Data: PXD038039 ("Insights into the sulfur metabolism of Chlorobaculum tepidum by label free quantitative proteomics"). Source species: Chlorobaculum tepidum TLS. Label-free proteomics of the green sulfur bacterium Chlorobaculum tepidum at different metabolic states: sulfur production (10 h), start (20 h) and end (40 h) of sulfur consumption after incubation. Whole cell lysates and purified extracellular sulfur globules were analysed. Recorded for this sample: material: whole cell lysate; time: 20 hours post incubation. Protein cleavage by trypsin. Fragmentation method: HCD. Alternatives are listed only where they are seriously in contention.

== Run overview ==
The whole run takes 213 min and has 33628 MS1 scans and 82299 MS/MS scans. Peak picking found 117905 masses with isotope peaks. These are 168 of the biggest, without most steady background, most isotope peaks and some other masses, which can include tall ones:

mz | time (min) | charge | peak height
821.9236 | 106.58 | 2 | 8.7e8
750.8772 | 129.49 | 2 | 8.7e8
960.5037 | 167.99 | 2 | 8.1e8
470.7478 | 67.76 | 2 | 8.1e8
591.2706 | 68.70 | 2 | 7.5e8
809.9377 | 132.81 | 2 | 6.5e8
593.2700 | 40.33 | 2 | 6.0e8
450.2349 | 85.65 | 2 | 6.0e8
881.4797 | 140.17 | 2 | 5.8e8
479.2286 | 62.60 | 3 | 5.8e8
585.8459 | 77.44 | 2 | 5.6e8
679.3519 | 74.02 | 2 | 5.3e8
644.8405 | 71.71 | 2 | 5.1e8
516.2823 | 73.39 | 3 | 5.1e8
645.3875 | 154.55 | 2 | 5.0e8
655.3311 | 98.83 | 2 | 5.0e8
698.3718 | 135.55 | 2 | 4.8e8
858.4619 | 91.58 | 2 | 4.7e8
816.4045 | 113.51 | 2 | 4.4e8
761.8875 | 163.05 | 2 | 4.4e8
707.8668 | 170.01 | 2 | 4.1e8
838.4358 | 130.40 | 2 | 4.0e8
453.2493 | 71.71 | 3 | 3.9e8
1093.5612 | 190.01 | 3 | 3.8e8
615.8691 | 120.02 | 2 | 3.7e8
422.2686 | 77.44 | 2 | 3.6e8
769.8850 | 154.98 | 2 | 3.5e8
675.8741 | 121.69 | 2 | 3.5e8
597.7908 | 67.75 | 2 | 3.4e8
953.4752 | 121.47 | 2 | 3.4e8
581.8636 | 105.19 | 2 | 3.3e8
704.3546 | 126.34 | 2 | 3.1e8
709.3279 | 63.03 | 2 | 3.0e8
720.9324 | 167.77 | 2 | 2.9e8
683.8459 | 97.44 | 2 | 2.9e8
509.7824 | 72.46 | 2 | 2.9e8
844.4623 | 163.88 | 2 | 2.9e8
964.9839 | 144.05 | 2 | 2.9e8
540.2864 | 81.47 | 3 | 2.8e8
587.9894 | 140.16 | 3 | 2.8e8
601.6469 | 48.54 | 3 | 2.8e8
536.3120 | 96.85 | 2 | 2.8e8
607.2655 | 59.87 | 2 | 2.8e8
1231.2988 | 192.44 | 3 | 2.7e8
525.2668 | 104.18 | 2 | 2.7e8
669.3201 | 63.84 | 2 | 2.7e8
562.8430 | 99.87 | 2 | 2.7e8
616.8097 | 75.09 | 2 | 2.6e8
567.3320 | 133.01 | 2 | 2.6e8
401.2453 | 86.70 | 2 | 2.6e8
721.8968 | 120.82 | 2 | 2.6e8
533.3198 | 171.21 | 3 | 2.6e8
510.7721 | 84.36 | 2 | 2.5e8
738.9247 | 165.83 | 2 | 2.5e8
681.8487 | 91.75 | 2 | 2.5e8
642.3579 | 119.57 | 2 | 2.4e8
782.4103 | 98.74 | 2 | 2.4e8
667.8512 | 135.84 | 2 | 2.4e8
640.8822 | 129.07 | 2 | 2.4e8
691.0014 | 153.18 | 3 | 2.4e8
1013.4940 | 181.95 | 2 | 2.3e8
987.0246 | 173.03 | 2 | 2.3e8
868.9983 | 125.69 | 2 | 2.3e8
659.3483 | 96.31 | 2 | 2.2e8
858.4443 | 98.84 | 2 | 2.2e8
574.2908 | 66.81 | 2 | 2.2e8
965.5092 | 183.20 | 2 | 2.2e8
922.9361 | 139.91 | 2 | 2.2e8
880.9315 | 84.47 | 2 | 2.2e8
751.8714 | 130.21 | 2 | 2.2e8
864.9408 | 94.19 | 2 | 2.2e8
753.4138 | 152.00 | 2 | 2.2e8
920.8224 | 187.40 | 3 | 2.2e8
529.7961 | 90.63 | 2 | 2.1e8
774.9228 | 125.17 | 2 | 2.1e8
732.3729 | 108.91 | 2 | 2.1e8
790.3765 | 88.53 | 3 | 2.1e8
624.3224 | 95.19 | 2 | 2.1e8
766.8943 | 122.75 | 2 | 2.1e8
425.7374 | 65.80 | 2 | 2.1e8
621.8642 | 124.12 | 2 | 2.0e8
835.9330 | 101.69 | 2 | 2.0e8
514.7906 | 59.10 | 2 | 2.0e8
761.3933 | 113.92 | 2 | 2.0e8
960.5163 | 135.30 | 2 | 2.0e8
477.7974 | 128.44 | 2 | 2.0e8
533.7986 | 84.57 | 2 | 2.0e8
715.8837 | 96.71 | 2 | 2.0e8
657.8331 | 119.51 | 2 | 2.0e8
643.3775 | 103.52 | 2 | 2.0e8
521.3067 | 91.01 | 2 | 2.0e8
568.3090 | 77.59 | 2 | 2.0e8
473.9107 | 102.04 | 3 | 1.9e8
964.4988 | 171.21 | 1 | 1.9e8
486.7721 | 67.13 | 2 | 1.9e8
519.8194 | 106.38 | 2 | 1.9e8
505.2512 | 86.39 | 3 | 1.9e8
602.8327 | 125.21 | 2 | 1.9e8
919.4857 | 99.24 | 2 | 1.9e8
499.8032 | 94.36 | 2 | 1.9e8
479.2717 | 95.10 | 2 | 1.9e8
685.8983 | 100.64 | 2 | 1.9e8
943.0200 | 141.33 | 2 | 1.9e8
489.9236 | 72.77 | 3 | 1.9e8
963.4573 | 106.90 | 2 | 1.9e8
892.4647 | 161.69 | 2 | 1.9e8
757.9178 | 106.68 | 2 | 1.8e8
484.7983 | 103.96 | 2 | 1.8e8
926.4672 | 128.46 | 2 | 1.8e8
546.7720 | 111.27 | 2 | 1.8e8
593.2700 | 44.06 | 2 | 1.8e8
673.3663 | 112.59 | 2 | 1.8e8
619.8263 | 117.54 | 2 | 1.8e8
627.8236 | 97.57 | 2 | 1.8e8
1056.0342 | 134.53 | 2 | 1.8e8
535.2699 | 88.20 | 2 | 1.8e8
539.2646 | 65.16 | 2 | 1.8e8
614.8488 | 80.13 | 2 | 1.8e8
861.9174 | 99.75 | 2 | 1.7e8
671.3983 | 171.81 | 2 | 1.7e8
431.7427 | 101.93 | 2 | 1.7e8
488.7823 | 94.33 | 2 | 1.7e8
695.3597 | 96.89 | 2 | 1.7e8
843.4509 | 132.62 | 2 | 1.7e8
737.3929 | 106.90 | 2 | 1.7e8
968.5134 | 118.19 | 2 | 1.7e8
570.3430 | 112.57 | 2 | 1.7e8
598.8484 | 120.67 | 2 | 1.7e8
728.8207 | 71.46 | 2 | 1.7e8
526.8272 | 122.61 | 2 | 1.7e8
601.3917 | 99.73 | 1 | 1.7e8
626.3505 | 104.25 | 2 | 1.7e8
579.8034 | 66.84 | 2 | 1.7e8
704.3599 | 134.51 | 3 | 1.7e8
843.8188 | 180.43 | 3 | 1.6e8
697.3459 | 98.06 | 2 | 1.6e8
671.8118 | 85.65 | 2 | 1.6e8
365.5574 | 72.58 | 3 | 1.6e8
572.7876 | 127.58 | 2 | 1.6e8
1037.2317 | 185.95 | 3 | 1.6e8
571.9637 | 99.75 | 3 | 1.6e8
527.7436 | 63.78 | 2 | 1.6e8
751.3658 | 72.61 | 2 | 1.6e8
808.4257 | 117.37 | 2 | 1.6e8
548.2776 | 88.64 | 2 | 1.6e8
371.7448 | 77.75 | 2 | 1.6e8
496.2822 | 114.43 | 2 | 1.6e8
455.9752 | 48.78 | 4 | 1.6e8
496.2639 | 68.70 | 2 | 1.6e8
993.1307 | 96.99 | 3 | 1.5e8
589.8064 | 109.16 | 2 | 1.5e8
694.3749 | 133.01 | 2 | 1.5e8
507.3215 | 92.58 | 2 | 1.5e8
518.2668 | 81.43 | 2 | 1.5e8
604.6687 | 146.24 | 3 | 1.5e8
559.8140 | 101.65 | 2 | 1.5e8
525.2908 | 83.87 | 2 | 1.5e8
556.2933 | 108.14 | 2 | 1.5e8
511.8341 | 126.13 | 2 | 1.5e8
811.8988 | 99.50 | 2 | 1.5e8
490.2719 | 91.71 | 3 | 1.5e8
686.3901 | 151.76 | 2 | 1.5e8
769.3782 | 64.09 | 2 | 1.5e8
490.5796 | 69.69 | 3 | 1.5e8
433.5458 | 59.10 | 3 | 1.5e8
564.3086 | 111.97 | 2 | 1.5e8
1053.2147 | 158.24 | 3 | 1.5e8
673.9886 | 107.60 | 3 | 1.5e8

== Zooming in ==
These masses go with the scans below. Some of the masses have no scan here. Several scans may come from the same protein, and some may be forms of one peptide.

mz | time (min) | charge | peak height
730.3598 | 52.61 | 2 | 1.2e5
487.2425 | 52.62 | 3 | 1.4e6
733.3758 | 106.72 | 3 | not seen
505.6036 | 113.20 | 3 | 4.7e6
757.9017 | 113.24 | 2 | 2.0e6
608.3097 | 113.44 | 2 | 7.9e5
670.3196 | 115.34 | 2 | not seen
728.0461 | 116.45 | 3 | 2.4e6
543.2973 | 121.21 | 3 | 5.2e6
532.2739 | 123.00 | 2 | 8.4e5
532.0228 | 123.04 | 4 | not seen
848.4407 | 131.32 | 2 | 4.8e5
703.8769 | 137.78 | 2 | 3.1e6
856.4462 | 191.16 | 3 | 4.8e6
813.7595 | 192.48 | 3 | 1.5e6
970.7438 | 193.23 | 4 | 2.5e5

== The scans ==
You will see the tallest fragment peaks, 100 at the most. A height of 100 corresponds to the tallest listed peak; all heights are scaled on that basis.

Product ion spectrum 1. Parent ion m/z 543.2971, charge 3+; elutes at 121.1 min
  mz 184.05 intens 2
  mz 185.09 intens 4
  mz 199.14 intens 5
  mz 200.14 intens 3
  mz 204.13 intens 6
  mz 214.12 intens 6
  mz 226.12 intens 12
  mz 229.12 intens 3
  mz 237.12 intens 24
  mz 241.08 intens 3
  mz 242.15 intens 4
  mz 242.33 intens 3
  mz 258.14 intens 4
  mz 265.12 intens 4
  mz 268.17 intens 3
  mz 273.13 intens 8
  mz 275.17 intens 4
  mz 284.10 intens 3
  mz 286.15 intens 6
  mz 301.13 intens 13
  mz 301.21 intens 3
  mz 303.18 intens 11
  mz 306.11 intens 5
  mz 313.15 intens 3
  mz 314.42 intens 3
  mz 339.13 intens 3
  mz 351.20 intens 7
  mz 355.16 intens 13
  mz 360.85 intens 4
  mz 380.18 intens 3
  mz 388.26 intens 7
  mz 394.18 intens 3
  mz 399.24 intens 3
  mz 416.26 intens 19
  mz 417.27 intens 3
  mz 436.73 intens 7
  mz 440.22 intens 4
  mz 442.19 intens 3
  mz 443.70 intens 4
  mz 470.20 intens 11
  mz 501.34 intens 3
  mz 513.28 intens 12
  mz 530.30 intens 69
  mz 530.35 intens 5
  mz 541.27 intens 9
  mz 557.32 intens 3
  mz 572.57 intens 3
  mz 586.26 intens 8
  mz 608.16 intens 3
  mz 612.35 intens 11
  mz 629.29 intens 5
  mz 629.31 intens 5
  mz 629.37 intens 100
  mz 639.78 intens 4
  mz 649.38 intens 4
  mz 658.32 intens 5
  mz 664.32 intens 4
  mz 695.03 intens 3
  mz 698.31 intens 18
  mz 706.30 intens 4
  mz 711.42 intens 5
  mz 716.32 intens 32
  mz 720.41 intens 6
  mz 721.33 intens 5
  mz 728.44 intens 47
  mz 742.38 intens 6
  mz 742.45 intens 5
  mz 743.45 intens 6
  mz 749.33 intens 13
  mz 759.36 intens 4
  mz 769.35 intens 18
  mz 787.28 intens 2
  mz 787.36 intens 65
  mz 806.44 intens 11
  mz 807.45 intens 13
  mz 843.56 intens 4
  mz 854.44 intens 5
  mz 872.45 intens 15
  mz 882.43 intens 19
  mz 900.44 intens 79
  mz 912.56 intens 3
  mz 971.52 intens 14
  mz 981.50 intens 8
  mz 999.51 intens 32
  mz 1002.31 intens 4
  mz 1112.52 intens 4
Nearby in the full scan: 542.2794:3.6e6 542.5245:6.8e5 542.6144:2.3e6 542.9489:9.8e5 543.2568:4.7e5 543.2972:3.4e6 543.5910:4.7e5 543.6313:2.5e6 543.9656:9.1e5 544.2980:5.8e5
Sequence: ESDRIDALVVNLQR
Estimated confidence: confident, 99%
Lower-ranked matches: n/a
From: 3-phosphoshikimate 1-carboxyvinyltransferase (aroA, Q8KB71)
Peak labels: 629.37 -> y5, 900.44 -> b8, 530.30 -> y4, 787.36 -> b7, 728.44 -> y6, 716.32 -> b6, 999.51 -> b9, 416.26 -> y3, 882.43 -> b8-18, 769.35 -> b7-18, 698.31 -> b6-18, 872.45 -> a8, 971.52 -> a9, 513.28 -> y4-17, 470.20 -> b4-18, 612.35 -> y5-17, 303.18 -> y2, 981.50 -> b9-18, 214.12 -> internal-VN, 286.15 -> y2-17, 711.42 -> y6-17, 199.14 -> internal-VV, 242.15 -> internal-LQ, 912.56 -> y8, 399.24 -> y3-17, 394.18 -> b7(2+), 229.12 -> internal-ID
Apparently also in the isolation window: TYSPQEISAM(+15.99)ILQK (3+, m/z 542.28): 265.12 -> b2, 275.17 -> y2, 388.26 -> y3, 501.34 -> y4, 706.30 -> b6, 806.44 -> y7

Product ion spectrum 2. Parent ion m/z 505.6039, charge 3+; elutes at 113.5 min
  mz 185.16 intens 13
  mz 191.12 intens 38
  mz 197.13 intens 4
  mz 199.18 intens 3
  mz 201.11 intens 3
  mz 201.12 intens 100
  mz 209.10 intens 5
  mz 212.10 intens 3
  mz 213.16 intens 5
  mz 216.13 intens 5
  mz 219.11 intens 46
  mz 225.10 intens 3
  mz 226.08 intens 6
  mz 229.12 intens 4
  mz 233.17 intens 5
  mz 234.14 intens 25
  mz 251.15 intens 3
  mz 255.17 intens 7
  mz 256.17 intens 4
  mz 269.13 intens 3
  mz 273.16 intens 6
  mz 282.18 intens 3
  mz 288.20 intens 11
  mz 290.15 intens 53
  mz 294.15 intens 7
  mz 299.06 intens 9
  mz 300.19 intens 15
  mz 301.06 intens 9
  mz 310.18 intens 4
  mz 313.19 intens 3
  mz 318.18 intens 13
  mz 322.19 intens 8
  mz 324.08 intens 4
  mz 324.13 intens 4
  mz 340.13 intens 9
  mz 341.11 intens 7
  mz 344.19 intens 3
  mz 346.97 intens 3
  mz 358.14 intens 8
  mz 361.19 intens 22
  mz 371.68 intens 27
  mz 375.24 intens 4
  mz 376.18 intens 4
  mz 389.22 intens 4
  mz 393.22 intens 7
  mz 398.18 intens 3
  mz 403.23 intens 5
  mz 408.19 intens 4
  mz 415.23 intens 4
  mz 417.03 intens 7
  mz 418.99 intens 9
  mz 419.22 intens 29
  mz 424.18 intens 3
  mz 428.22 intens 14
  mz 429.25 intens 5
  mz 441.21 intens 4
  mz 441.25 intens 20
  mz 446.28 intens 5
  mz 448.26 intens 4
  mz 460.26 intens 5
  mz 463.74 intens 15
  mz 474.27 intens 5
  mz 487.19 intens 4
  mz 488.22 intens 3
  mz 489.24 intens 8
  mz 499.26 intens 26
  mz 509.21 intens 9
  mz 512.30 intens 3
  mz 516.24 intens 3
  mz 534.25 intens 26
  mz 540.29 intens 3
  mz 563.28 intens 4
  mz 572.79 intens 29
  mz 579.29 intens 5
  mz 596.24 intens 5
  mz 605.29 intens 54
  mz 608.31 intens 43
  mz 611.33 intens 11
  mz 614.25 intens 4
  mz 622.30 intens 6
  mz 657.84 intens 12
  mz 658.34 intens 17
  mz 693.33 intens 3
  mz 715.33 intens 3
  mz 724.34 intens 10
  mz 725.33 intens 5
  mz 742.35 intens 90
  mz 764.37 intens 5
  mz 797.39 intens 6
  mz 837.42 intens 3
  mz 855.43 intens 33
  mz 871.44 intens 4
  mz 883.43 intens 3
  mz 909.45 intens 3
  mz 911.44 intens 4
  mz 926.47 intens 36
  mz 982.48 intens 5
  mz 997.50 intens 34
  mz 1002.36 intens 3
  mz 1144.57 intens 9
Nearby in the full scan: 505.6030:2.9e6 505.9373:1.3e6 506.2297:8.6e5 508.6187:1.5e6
Sequence: SLVAFAALHADGQSK
Estimated confidence: confident, 99%
Lower-ranked matches: n/a
From: 3-phosphoshikimate 1-carboxyvinyltransferase (aroA, Q8KB71)
Peak labels: 201.12 -> b2, 742.35 -> y7, 605.29 -> y6, 290.15 -> internal-AFA, 219.11 -> internal-AF, 608.31 -> y12(2+), 191.12 -> internal-AF-28, 926.47 -> y9, 997.50 -> y10, 855.43 -> y8, 419.22 -> y4, 572.79 -> y11(2+), 371.68 -> y7(2+), 534.25 -> y5, 499.26 -> y10(2+), 234.14 -> y2, 361.19 -> internal-AFAA, 658.34 -> y13(2+)+i, 300.19 -> b3, 463.74 -> y9(2+), 428.22 -> y8(2+), 318.18 -> internal-VAF, 185.16 -> internal-LV-28, 657.84 -> y13(2+), 724.34 -> y7-18, 1144.57 -> y11, 322.19 -> internal-ALH, 393.22 -> internal-AALH, 209.10 -> internal-HA, 725.33 -> y7-17, 216.13 -> y2-18, 213.16 -> internal-LV, 403.23 -> internal-FAAL, 389.22 -> internal-VAFA, 324.13 -> internal-HAD, 256.17 -> internal-AAL, 344.19 -> y3-18, 251.15 -> internal-LH, 201.11 -> y4-18(2+), 909.45 -> y9-17, 837.42 -> y8-18, 516.24 -> y5-18, 282.18 -> b3-18

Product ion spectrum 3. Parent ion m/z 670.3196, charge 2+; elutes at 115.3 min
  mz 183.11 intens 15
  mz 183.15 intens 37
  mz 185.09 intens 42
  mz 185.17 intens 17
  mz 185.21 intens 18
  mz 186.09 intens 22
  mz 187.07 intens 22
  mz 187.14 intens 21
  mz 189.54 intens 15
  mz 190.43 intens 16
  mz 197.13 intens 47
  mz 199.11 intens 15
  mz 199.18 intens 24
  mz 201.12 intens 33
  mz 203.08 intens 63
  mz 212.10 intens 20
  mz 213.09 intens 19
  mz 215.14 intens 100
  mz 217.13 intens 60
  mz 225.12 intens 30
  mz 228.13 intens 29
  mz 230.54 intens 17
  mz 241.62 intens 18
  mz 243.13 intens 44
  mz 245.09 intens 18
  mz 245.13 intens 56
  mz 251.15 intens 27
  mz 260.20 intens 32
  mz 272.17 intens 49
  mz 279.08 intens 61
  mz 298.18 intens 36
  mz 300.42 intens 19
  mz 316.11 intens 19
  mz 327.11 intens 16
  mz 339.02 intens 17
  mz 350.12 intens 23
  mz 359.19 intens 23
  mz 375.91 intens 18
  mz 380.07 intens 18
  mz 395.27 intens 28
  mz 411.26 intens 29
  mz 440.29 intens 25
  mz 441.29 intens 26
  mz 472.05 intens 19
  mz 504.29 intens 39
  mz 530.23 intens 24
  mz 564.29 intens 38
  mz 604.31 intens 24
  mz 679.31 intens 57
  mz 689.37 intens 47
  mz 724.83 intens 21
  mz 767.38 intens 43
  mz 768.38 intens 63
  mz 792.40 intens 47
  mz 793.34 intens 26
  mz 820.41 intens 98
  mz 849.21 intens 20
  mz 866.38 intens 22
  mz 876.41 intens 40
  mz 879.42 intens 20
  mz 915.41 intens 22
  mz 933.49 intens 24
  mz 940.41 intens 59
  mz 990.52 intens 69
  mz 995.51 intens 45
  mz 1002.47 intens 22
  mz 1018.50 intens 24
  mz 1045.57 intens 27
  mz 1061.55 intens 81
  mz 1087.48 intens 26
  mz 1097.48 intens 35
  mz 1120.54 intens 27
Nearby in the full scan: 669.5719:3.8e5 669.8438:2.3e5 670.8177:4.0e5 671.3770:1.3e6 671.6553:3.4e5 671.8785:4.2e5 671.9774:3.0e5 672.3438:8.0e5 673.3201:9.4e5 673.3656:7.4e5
Sequence: MM(+15.99)AGIMAAQPFR
Estimated confidence: leaning, 65%
Lower-ranked matches: M(+15.99)MAGIMAAQPFR (doubtful, 35%)
From: 3-phosphoshikimate 1-carboxyvinyltransferase (aroA, Q8KB71)
Peak labels under the best match: 820.41 -> y7, 1061.55 -> y10, 990.52 -> y9, 279.08 -> b2, 689.37 -> y6, 793.34 -> b8, 933.49 -> y8, 350.12 -> b3

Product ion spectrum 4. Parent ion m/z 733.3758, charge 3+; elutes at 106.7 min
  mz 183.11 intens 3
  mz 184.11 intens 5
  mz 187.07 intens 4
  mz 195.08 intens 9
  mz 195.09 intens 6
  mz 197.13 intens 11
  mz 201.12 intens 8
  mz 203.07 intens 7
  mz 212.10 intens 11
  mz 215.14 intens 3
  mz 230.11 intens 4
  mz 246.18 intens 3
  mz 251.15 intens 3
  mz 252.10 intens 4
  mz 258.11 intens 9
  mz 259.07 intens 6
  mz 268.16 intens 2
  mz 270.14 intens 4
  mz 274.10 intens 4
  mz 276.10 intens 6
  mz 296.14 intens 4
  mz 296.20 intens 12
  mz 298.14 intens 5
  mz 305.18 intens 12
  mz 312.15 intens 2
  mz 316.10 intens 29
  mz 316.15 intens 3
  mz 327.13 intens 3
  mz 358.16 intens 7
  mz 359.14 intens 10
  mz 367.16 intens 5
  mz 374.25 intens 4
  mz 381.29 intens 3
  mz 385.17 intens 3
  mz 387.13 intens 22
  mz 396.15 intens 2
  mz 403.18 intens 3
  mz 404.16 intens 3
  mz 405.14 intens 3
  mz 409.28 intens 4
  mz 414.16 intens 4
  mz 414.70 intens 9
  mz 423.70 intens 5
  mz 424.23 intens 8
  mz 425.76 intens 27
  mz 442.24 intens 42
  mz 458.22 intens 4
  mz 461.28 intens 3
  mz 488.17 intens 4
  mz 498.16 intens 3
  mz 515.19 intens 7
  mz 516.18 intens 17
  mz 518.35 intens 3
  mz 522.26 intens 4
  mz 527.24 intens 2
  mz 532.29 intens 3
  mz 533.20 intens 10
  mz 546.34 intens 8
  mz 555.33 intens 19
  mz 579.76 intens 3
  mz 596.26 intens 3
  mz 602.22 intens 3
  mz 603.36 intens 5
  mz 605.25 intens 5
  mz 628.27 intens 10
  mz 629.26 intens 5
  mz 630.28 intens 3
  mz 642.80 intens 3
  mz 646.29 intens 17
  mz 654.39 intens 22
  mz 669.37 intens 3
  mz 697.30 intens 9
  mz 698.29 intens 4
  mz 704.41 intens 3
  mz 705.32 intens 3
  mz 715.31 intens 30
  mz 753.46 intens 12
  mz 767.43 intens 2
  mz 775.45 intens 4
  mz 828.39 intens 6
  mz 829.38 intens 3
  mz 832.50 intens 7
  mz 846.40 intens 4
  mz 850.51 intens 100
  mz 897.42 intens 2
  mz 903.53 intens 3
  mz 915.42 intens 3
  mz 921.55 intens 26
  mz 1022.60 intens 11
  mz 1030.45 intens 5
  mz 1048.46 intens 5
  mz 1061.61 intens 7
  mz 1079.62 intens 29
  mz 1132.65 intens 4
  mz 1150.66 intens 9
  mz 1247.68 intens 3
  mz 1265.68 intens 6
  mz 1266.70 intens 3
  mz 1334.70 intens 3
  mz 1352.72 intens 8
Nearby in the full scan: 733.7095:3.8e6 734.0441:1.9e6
Sequence: QM(+15.99)GAEISLSDAGTAPVVIHGTK
Estimated confidence: confident, 99%
Lower-ranked matches: n/a
From: 3-phosphoshikimate 1-carboxyvinyltransferase (aroA, Q8KB71)
Peak labels: 850.51 -> y8, 442.24 -> y4, 715.31 -> b7-18, 316.10 -> b3-17, 1079.62 -> y11, 425.76 -> y8(2+), 921.55 -> y9, 654.39 -> y6, 387.13 -> b4-17, 555.33 -> y5, 516.18 -> b5-17, 646.29 -> b6, 753.46 -> y7, 296.20 -> internal-PVV, 305.18 -> y3, 212.10 -> b2-64, 1022.60 -> y10, 197.13 -> internal-PV, 533.20 -> b5, 628.27 -> b6-18, 258.11 -> internal-GAE, 1150.66 -> y12, 424.23 -> y4-18, 1352.72 -> y14, 546.34 -> internal-PVVIH, 201.12 -> internal-IS, 832.50 -> y8-18, 1061.61 -> y11-18, 203.07 -> internal-SD, 515.19 -> b5-18, 828.39 -> b8-18, 276.10 -> b2, 259.07 -> b2-17, 195.09 -> internal-HG, 1265.68 -> y13, 629.26 -> b6-17, 1030.45 -> b10-18, 603.36 -> internal-PVVIHG, 298.14 -> internal-LSD-18, 1048.46 -> b10, 187.07 -> internal-DA, 274.10 -> internal-SDA, 296.14 -> internal-HGT, 409.28 -> internal-PVVI, 270.14 -> internal-TAP, 230.11 -> internal-AGT, 846.40 -> b8, 1132.65 -> y12-18, 403.18 -> internal-SLSD, 461.28 -> y9(2+), 405.14 -> internal-M(+15.99)GAE, 251.15 -> internal-IH, 1334.70 -> y14-18, 183.11 -> internal-IS-18, 829.38 -> b8-17, 316.15 -> internal-LSD, 915.42 -> b9-18, 404.16 -> b4, 1247.68 -> y13-18, 268.16 -> internal-APV

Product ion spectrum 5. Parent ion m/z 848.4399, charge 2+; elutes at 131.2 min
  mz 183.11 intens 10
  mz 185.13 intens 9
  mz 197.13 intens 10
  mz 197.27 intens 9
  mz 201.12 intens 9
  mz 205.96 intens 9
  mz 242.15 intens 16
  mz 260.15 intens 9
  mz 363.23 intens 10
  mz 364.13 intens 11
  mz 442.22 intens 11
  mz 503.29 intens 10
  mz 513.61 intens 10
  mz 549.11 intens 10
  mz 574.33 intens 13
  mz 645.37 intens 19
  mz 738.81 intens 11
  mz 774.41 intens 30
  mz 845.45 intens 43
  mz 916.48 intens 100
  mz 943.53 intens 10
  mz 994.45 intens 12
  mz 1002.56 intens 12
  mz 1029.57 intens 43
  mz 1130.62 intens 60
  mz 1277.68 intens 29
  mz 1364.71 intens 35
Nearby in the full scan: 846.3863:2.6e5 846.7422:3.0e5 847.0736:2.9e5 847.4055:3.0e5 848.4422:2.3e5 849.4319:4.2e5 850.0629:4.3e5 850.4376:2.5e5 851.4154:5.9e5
Sequence: IAM(+15.99)SFTIAAEAAGASLR
Estimated confidence: confident, 99%
Lower-ranked matches: n/a
From: 3-phosphoshikimate 1-carboxyvinyltransferase (aroA, Q8KB71)
Peak labels: 916.48 -> y10, 1130.62 -> y12, 845.45 -> y9, 1029.57 -> y11, 1364.71 -> y14, 774.41 -> y8, 1277.68 -> y13, 645.37 -> y7, 574.33 -> y6, 503.29 -> y5, 183.11 -> internal-SL-18, 201.12 -> internal-SL, 185.13 -> b2

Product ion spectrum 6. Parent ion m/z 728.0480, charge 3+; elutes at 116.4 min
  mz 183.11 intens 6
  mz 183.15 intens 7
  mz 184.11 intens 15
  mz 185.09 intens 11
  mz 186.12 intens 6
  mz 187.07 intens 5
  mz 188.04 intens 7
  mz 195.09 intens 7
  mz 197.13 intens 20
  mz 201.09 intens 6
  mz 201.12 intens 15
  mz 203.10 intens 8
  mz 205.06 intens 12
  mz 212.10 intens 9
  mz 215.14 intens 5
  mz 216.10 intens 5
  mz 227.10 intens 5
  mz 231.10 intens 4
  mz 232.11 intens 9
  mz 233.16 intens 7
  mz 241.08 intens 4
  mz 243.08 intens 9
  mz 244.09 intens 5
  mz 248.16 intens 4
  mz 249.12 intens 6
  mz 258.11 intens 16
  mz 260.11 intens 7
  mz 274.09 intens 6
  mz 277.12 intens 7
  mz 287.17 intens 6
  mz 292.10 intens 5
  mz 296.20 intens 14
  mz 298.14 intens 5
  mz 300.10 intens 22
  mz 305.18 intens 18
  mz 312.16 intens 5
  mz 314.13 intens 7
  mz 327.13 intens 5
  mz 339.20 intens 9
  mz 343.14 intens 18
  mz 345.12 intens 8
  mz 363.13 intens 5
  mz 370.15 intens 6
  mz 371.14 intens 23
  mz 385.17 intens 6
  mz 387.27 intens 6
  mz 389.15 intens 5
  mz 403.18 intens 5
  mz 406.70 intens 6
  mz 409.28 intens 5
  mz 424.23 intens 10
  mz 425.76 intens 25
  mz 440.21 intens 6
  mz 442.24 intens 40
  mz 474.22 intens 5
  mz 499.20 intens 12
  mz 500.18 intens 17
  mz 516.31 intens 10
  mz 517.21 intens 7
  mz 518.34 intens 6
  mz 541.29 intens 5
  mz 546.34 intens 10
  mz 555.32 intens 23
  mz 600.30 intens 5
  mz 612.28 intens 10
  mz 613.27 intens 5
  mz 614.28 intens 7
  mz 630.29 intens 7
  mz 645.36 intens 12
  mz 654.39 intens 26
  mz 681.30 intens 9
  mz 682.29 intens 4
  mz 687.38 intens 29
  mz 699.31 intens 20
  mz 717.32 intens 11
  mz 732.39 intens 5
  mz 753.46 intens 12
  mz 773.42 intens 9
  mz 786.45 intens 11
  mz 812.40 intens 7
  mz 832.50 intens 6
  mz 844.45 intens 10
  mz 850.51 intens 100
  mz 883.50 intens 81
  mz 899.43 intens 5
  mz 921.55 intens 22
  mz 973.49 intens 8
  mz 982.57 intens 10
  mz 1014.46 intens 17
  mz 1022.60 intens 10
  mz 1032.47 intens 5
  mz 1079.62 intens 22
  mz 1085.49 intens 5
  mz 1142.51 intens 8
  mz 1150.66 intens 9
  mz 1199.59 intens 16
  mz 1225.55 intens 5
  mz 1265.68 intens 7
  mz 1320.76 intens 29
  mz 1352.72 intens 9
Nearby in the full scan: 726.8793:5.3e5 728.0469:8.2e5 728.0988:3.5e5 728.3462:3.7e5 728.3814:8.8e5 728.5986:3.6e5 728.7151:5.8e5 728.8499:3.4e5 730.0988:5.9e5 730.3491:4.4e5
Relative to scan 4, this peptide measures about 15.98 Da lighter. The peaks in common include that scan's y8, y8(2+), y9, y10, y11, y12, y13 and y14. Moved by the same mass: scan 4's b5 to 517.21, b6 to 630.29, b10 to 1032.47.
Sequence: QMGAEISLSDAGTAPVVIHGTK
Estimated confidence: fairly confident, 90%
Lower-ranked matches: n/a
From: 3-phosphoshikimate 1-carboxyvinyltransferase (aroA, Q8KB71)
Peak labels: 850.51 -> y8, 442.24 -> y4, 654.39 -> y6, 425.76 -> y8(2+), 371.14 -> b4-17, 555.32 -> y5, 300.10 -> b3-17, 921.55 -> y9, 1079.62 -> y11, 197.13 -> internal-PV, 699.31 -> b7-18, 305.18 -> y3, 500.18 -> b5-17, 1014.46 -> b10-18, 258.11 -> internal-GAE, 201.12 -> internal-IS, 296.20 -> internal-PVV, 753.46 -> y7, 499.20 -> b5-18, 717.32 -> b7, 546.34 -> internal-PVVIH, 1022.60 -> y10, 424.23 -> y4-18, 612.28 -> b6-18, 232.11 -> a2, 243.08 -> b2-17, 1352.72 -> y14, 1150.66 -> y12, 1142.51 -> b12-18, 260.11 -> b2, 195.09 -> internal-HG, 517.21 -> b5, 1265.68 -> y13, 630.29 -> b6, 812.40 -> b8-18, 201.09 -> internal-AE, 832.50 -> y8-18, 370.15 -> b4-18, 287.17 -> y3-18, 183.11 -> internal-IS-18, 1032.47 -> b10, 1085.49 -> b11-18, 403.18 -> internal-SLSD, 899.43 -> b9-18, 409.28 -> internal-PVVI, 389.15 -> internal-MGAE, 244.09 -> internal-DAG, 187.07 -> internal-DA, 248.16 -> y2
Apparently also in the isolation window: GM(+15.99)SAVNTGKPIQVPVGGEVLGR (3+, m/z 728.06): 205.06 -> b2, 292.10 -> b3, 363.13 -> b4, 687.38 -> y7, 786.45 -> y8, 883.50 -> y9, 982.57 -> y10, 1320.76 -> y13

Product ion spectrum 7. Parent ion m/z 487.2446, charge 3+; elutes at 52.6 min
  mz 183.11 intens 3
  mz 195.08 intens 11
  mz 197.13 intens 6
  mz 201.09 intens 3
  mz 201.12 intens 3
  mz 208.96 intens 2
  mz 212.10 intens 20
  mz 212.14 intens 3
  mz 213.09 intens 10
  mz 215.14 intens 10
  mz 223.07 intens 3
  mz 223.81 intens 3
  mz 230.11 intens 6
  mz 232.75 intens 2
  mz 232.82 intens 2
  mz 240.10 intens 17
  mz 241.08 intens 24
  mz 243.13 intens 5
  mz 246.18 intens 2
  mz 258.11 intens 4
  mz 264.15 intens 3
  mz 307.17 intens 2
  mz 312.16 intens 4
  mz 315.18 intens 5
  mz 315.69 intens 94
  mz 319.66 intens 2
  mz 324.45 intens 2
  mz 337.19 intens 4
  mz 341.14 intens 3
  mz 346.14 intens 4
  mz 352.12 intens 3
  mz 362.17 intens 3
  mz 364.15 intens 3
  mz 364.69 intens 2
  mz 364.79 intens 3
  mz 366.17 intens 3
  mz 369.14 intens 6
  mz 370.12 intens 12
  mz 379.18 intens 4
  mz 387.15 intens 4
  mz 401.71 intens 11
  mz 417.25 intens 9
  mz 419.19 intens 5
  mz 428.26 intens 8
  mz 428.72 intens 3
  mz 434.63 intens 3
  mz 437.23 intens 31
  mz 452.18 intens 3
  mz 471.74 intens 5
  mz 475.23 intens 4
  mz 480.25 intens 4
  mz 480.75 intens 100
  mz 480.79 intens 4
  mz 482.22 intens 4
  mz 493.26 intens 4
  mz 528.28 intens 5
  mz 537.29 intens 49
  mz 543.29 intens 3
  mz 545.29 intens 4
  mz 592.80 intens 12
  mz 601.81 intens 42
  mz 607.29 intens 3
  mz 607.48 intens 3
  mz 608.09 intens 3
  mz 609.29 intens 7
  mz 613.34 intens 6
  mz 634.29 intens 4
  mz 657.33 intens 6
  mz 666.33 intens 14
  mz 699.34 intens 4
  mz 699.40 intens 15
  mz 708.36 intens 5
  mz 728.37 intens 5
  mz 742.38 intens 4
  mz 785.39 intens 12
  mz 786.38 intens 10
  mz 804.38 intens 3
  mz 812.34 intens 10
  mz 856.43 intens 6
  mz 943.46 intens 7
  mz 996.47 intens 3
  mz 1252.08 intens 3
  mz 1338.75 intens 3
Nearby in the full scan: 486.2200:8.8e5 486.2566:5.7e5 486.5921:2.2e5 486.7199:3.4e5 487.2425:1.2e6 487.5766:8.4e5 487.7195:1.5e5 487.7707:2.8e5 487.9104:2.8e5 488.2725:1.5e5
Sequence: QEELSAGDGRIER
Estimated confidence: confident, 99%
Lower-ranked matches: n/a
From: 3-phosphoshikimate 1-carboxyvinyltransferase (aroA, Q8KB71)
Peak labels: 480.75 -> y9(2+), 315.69 -> y5(2+), 537.29 -> y10(2+), 601.81 -> y11(2+), 437.23 -> y8(2+), 241.08 -> b2-17, 240.10 -> b2-18, 666.33 -> y12(2+), 785.39 -> y7-17, 592.80 -> y11-18(2+), 370.12 -> b3-17, 401.71 -> y7(2+), 812.34 -> b8-18, 215.14 -> internal-EL-28, 417.25 -> y3, 943.46 -> y9-17, 856.43 -> y8-17, 230.11 -> a2, 657.33 -> y12-18(2+), 613.34 -> y5-17, 369.14 -> b3-18, 728.37 -> y6-17, 528.28 -> y10-18(2+), 471.74 -> y9-18(2+), 243.13 -> internal-EL, 482.22 -> b4-18, 258.11 -> b2, 634.29 -> b12-18(2+), 387.15 -> b3, 428.72 -> y8-17(2+), 201.12 -> internal-LS, 183.11 -> internal-LS-18, 307.17 -> y5-17(2+), 364.69 -> y6-17(2+)

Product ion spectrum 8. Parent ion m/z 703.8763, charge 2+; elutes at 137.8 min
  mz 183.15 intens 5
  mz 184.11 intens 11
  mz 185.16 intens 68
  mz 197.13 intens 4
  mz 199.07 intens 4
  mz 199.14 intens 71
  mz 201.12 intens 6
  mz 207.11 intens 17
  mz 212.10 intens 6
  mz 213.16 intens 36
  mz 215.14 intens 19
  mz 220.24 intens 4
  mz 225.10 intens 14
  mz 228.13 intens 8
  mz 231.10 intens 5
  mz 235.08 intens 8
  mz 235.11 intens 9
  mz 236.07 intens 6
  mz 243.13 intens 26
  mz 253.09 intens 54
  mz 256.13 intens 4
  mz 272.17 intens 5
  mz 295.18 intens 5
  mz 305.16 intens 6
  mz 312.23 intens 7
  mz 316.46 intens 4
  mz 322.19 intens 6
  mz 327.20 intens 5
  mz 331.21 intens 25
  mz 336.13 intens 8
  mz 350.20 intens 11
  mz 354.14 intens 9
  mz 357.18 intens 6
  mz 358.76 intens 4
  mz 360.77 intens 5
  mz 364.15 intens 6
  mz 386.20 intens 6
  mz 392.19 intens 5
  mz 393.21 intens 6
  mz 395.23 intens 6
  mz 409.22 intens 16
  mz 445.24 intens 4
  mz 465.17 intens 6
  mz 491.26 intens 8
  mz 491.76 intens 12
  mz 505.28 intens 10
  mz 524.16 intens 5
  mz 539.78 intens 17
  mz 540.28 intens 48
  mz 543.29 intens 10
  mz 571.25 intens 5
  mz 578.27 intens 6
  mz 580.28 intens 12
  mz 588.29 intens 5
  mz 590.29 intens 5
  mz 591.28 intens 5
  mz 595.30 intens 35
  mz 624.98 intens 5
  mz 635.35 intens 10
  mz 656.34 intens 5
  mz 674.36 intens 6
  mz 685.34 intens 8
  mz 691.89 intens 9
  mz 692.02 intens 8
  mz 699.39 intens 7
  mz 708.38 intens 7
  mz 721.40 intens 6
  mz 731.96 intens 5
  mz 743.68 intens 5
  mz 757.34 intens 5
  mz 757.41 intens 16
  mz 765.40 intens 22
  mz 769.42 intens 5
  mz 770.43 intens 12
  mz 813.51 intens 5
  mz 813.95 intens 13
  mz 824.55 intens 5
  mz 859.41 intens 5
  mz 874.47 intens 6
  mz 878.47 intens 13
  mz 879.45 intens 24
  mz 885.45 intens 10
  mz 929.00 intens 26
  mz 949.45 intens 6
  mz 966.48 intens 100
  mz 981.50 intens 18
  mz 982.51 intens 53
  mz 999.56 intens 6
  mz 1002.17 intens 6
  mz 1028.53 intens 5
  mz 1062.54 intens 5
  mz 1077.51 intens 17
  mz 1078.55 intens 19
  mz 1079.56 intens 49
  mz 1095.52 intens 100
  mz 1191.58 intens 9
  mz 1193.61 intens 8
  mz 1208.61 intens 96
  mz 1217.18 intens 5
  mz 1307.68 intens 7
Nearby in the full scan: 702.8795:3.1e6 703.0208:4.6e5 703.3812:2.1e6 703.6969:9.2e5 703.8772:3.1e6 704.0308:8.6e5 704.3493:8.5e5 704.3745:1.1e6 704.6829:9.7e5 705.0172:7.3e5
Sequence: VVIESNGLWSFR
Estimated confidence: confident, 99%
Lower-ranked matches: n/a
From: 3-phosphoshikimate 1-carboxyvinyltransferase (aroA, Q8KB71)
Peak labels: 966.48 -> y8, 1095.52 -> y9, 1208.61 -> y10, 199.14 -> b2, 595.30 -> y4, 879.45 -> y7, 765.40 -> y6, 981.50 -> b9-17, 1077.51 -> y9-18, 409.22 -> y3, 1191.58 -> y10-17, 708.38 -> y5, 312.23 -> b3, 1307.68 -> y11, 305.16 -> y2-17, 322.19 -> y2, 578.27 -> y4-17, 949.45 -> y8-17, 392.19 -> y3-17
Apparently also in the isolation window: VINPPDFNITFK (2+, m/z 702.88): 213.16 -> b2, 327.20 -> b3, 395.23 -> y3, 769.42 -> y6, 1078.55 -> y9

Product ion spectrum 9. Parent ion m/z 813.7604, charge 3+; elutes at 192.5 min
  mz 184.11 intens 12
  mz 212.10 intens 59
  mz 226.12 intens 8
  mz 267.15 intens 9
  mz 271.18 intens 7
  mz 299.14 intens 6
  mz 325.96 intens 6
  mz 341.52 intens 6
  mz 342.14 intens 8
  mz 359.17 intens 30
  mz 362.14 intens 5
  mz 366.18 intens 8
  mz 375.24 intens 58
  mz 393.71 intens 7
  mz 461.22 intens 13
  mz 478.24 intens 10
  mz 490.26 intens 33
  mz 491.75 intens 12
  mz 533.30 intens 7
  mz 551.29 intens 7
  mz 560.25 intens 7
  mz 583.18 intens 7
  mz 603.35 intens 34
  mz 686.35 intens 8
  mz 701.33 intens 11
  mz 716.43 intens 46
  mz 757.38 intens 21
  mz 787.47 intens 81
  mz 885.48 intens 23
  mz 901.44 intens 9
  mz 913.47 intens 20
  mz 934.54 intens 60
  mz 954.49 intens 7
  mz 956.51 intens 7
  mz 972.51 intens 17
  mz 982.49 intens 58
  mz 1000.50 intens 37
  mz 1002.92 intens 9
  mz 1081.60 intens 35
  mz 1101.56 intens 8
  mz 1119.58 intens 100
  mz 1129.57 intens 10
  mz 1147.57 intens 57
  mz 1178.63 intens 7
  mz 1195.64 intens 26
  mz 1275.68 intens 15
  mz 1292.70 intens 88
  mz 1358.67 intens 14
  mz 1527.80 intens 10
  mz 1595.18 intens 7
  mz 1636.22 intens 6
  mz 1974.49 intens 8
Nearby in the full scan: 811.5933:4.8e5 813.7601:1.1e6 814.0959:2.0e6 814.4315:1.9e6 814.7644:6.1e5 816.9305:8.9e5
Sequence: LSDRDVAGVSFPNFFALIDSLR
Estimated confidence: confident, 99%
Lower-ranked matches: n/a
From: 3-phosphoshikimate 1-carboxyvinyltransferase (aroA, Q8KB71)
Peak labels: 1119.58 -> a11, 1292.70 -> y11, 787.47 -> y7, 934.54 -> y8, 212.10 -> internal-PN, 982.49 -> b10-18, 375.24 -> y3, 1147.57 -> b11, 716.43 -> y6, 1000.50 -> b10, 1081.60 -> y9, 603.35 -> y5, 490.26 -> y4, 359.17 -> internal-FPN, 1195.64 -> y10, 885.48 -> a9, 757.38 -> b7, 913.47 -> b9, 972.51 -> a10, 1275.68 -> y11-17, 1358.67 -> b13, 491.75 -> b10-18(2+), 184.11 -> internal-PN-28, 1129.57 -> b11-18, 686.35 -> b6, 366.18 -> internal-FFA, 1178.63 -> y10-17, 271.18 -> y2-17

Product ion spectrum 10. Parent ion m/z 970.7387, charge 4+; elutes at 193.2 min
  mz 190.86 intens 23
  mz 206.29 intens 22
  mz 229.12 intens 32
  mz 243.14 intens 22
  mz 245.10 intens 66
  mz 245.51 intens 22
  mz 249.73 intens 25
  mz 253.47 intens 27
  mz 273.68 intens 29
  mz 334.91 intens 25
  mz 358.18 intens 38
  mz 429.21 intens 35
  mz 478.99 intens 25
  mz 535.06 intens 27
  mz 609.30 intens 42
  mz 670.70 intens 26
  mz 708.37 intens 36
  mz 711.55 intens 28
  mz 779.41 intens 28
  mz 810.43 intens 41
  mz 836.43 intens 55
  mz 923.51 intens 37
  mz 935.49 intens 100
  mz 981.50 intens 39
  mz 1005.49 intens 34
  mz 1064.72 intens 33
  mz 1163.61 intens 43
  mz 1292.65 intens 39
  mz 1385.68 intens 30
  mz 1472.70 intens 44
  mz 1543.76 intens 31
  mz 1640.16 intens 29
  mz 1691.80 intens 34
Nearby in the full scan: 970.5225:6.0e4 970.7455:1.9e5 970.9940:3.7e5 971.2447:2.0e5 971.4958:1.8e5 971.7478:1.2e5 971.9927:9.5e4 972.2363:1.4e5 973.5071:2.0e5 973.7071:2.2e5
Sequence: ISDHGVVAGVIDEVPM(+15.99)LAVLSAFASGEFELHNAAELR
Estimated confidence: fairly confident, 90%
Lower-ranked matches: n/a
From: 3-phosphoshikimate 1-carboxyvinyltransferase (aroA, Q8KB71)
Peak labels: 935.49 -> b10, 245.10 -> internal-PM(+15.99), 836.43 -> b9, 1472.70 -> y13, 1163.61 -> b12, 609.30 -> b6, 810.43 -> y7, 981.50 -> y18(2+), 1292.65 -> b13, 358.18 -> internal-PM(+15.99)L, 923.51 -> y8, 708.37 -> b7, 429.21 -> internal-PM(+15.99)LA, 229.12 -> internal-ID, 1543.76 -> y14, 1385.68 -> y12, 779.41 -> b8, 243.14 -> internal-EL

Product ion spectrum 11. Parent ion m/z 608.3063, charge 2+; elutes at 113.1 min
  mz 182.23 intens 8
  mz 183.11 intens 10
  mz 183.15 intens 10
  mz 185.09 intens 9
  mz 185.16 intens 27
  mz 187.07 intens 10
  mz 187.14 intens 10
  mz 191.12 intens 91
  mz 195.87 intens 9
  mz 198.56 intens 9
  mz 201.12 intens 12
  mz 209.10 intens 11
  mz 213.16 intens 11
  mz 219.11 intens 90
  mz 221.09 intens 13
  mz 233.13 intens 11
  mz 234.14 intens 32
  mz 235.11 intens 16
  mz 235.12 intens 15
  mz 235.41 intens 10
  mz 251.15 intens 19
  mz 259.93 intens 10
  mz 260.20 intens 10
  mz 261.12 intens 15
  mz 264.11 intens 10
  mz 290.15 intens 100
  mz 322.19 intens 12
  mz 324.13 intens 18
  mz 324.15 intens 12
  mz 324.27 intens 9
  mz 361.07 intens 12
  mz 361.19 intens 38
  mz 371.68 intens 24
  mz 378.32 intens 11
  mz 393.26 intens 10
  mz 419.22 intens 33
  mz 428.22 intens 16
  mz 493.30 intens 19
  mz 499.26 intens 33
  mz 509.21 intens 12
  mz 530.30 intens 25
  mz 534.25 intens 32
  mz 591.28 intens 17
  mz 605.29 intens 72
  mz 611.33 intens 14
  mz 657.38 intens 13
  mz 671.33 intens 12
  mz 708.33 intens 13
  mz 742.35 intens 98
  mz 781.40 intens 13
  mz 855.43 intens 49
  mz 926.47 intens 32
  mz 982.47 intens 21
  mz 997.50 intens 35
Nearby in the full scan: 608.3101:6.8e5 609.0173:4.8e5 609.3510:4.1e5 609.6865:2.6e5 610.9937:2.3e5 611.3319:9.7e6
Compared with scan 2, the neutral mass is about 299.19 Da lighter. Shared peaks include that scan's y6, y7, y7(2+), y8, y8(2+), y9, y10 and y10(2+).
Sequence: AFAALHADGQSK
Estimated confidence: confident, 99%
Lower-ranked matches: n/a
From: 3-phosphoshikimate 1-carboxyvinyltransferase (aroA, Q8KB71)
Peak labels: 290.15 -> b3, 742.35 -> y7, 191.12 -> a2, 219.11 -> b2, 605.29 -> y6, 855.43 -> y8, 361.19 -> b4, 997.50 -> y10, 419.22 -> y4, 499.26 -> y10(2+), 926.47 -> y9, 534.25 -> y5, 234.14 -> y2, 371.68 -> y7(2+), 982.47 -> b10, 251.15 -> internal-LH, 324.13 -> internal-HAD, 428.22 -> y8(2+), 611.33 -> b6, 322.19 -> internal-ALH, 209.10 -> internal-HA, 187.07 -> internal-AD

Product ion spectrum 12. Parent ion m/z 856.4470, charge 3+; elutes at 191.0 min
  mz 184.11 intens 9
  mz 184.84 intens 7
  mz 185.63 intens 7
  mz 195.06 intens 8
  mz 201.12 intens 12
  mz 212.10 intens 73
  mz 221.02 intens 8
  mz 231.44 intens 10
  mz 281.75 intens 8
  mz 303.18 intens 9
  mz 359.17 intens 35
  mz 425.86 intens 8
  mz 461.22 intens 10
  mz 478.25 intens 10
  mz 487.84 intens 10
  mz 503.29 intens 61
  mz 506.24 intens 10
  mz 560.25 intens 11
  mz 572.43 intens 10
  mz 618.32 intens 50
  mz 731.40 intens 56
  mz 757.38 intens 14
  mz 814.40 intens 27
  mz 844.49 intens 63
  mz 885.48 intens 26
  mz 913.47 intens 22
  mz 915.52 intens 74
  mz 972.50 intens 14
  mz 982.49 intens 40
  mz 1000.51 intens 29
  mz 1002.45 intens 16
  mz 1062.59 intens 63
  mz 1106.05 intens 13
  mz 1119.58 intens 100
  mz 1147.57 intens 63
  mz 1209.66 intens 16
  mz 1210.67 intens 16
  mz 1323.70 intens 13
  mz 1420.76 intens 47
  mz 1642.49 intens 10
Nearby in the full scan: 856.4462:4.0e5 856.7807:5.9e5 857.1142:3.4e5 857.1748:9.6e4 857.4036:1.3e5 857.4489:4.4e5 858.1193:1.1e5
Relative to scan 9, this peptide measures about 128.06 Da heavier. Shared peaks include that scan's b7, b9, b10 and b11. Moved by the same mass: that scan's b6 to 814.40 (b8 here), y3 to 503.29 (y4 here), y4 to 618.32 (y5 here), y5 to 731.40 (y6 here), y6 to 844.49 (y7 here).
Sequence: LSDRDVAGVSFPNFFALIDSLRQ
Estimated confidence: confident, 99%
Lower-ranked matches: n/a
From: 3-phosphoshikimate 1-carboxyvinyltransferase (aroA, Q8KB71)
Peak labels: 1119.58 -> a11, 915.52 -> y8, 212.10 -> internal-PN, 844.49 -> y7, 1147.57 -> b11, 1062.59 -> y9, 503.29 -> y4, 731.40 -> y6, 618.32 -> y5, 1420.76 -> y12, 982.49 -> b10-18, 359.17 -> internal-FPN, 1000.51 -> b10, 814.40 -> b8, 885.48 -> a9, 913.47 -> b9, 1209.66 -> y10, 1210.67 -> y10+i, 757.38 -> b7, 1323.70 -> y11, 201.12 -> b2, 506.24 -> internal-FPNF, 184.11 -> internal-PN-28, 303.18 -> y2

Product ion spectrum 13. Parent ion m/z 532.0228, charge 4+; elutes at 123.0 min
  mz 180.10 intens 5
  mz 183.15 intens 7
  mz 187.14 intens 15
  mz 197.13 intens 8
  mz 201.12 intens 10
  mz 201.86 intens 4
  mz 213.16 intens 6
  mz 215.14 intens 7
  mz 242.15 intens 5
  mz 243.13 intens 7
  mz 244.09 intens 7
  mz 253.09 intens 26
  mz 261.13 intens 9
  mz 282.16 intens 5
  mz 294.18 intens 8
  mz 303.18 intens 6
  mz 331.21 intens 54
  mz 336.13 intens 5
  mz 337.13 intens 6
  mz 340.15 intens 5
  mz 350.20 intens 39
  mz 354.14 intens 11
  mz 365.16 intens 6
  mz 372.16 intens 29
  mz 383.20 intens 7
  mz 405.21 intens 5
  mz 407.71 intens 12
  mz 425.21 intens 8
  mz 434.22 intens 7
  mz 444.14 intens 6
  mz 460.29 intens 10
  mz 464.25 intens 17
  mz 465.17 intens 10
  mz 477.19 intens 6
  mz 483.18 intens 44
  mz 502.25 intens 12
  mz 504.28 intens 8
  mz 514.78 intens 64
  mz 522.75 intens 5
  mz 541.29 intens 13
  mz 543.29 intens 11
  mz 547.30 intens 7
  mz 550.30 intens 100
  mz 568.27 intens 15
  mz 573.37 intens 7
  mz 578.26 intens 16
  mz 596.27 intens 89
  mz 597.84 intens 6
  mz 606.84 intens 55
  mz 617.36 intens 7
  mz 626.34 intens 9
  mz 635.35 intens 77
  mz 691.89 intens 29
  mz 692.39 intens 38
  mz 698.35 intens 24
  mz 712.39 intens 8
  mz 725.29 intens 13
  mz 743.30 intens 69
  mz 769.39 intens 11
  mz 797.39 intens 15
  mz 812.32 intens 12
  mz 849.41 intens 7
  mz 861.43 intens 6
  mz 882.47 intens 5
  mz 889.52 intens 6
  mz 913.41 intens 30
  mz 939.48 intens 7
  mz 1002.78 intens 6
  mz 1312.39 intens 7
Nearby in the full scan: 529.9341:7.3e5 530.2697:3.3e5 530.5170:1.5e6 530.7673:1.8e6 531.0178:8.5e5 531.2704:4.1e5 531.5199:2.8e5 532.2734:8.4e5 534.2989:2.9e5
Sequence: DHTELM(+15.99)LGLATIDRPDGVR
Estimated confidence: confident, 99%
Lower-ranked matches: n/a
From: 3-phosphoshikimate 1-carboxyvinyltransferase (aroA, Q8KB71)
Peak labels: 550.30 -> y10(2+), 596.27 -> b5, 635.35 -> y12(2+), 743.30 -> b6, 514.78 -> y9(2+), 606.84 -> y11(2+), 331.21 -> y3, 483.18 -> b4, 350.20 -> y6(2+), 692.39 -> y13(2+)+i, 913.41 -> b8, 691.89 -> y13(2+), 372.16 -> b6(2+), 253.09 -> b2, 464.25 -> y8(2+), 578.26 -> b5-18, 568.27 -> a5, 187.14 -> internal-TI-28, 797.39 -> y7-17, 541.29 -> y10-18(2+), 725.29 -> b6-18, 407.71 -> y7(2+), 354.14 -> b3, 543.29 -> y5, 465.17 -> b4-18, 626.34 -> y12-18(2+), 261.13 -> internal-LM(+15.99), 197.13 -> internal-TI-18, 215.14 -> internal-TI, 849.41 -> b8-64, 243.13 -> internal-EL, 597.84 -> y11-18(2+), 336.13 -> b3-18, 242.15 -> internal-GLA

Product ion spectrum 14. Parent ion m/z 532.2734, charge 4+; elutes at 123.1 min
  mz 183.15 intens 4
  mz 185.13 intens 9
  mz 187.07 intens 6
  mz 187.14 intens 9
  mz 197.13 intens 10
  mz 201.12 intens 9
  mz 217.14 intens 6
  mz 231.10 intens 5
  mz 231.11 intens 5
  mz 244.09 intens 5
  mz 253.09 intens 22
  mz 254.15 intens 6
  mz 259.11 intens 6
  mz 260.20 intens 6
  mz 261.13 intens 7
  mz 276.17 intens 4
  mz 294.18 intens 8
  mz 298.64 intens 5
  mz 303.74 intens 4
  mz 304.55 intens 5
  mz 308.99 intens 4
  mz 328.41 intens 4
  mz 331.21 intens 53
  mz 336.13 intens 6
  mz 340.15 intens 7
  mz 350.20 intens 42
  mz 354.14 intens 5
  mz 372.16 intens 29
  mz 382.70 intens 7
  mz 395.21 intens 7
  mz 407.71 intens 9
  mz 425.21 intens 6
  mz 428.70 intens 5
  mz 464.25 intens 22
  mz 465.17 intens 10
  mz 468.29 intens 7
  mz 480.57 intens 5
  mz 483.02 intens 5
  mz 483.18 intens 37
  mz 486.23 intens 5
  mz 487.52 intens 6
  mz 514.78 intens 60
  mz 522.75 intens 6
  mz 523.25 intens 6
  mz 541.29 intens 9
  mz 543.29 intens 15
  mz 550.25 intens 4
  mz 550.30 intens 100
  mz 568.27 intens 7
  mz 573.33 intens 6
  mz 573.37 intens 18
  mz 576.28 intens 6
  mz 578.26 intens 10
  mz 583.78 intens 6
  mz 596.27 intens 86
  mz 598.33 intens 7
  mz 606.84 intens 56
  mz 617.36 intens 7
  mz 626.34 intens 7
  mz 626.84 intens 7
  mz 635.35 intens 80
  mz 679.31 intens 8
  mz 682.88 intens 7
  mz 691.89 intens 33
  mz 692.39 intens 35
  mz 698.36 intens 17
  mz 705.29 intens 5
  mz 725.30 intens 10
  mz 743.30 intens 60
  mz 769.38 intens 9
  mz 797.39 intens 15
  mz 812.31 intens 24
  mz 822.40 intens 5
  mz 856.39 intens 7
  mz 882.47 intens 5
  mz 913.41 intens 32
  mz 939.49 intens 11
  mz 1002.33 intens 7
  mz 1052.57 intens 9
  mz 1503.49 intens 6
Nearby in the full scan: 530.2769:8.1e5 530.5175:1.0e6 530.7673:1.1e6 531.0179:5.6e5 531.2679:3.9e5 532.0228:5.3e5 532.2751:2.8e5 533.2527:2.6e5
Sequence: DHTELM(+15.99)LGLATIDRPDGVR isolated at M+1
Estimated confidence: confident, 99%
Lower-ranked matches: n/a
From: 3-phosphoshikimate 1-carboxyvinyltransferase (aroA, Q8KB71)
Peak labels: 550.30 -> y10(2+), 596.27 -> b5, 635.35 -> y12(2+), 743.30 -> b6, 514.78 -> y9(2+), 606.84 -> y11(2+), 331.21 -> y3, 350.20 -> y6(2+), 483.18 -> b4, 692.39 -> y13(2+)+i, 691.89 -> y13(2+), 913.41 -> b8, 372.16 -> b6(2+), 253.09 -> b2, 464.25 -> y8(2+), 797.39 -> y7-17, 543.29 -> y5, 578.26 -> b5-18, 465.17 -> b4-18, 725.30 -> b6-18, 407.71 -> y7(2+), 185.13 -> internal-LA, 541.29 -> y10-18(2+), 679.31 -> b6-64, 626.84 -> y12-18(2+)+i, 856.39 -> b7, 682.88 -> y13-18(2+), 261.13 -> internal-LM(+15.99), 626.34 -> y12-18(2+), 568.27 -> a5, 336.13 -> b3-18, 298.64 -> b5(2+), 428.70 -> b7(2+), 354.14 -> b3, 231.10 -> internal-TE

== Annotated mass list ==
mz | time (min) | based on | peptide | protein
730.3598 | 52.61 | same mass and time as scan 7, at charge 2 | QEELSAGDGRIER | aroA
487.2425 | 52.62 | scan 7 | QEELSAGDGRIER | aroA
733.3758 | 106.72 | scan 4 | QM(+15.99)GAEISLSDAGTAPVVIHGTK | aroA
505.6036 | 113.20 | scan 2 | SLVAFAALHADGQSK | aroA
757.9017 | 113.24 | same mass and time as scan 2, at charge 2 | SLVAFAALHADGQSK | aroA
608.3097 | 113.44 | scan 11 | AFAALHADGQSK | aroA
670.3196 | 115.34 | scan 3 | MM(+15.99)AGIMAAQPFR (site uncertain) | aroA
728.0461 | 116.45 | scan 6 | QMGAEISLSDAGTAPVVIHGTK | aroA
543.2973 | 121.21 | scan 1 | ESDRIDALVVNLQR | aroA
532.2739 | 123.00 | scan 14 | DHTELM(+15.99)LGLATIDRPDGVR isolated at M+1 | aroA
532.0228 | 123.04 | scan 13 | DHTELM(+15.99)LGLATIDRPDGVR | aroA
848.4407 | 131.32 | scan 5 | IAM(+15.99)SFTIAAEAAGASLR | aroA
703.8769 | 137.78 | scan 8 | VVIESNGLWSFR | aroA
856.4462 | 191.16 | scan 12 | LSDRDVAGVSFPNFFALIDSLRQ | aroA
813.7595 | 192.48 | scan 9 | LSDRDVAGVSFPNFFALIDSLR | aroA
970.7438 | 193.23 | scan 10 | ISDHGVVAGVIDEVPM(+15.99)LAVLSAFASGEFELHNAAELR | aroA

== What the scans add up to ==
- Scans 1, 2, 3, 4, 5, 6, 7, 8, 9, 10, 11, 12, 13 and 14: 12 peptides of 3-phosphoshikimate 1-carboxyvinyltransferase (aroA, Q8KB71). These scans cover residues 59-71, 73-84, 101-112, 135-156, 174-188, 197-215, 308-344, 347-360 and 395-434 of its 434 residues.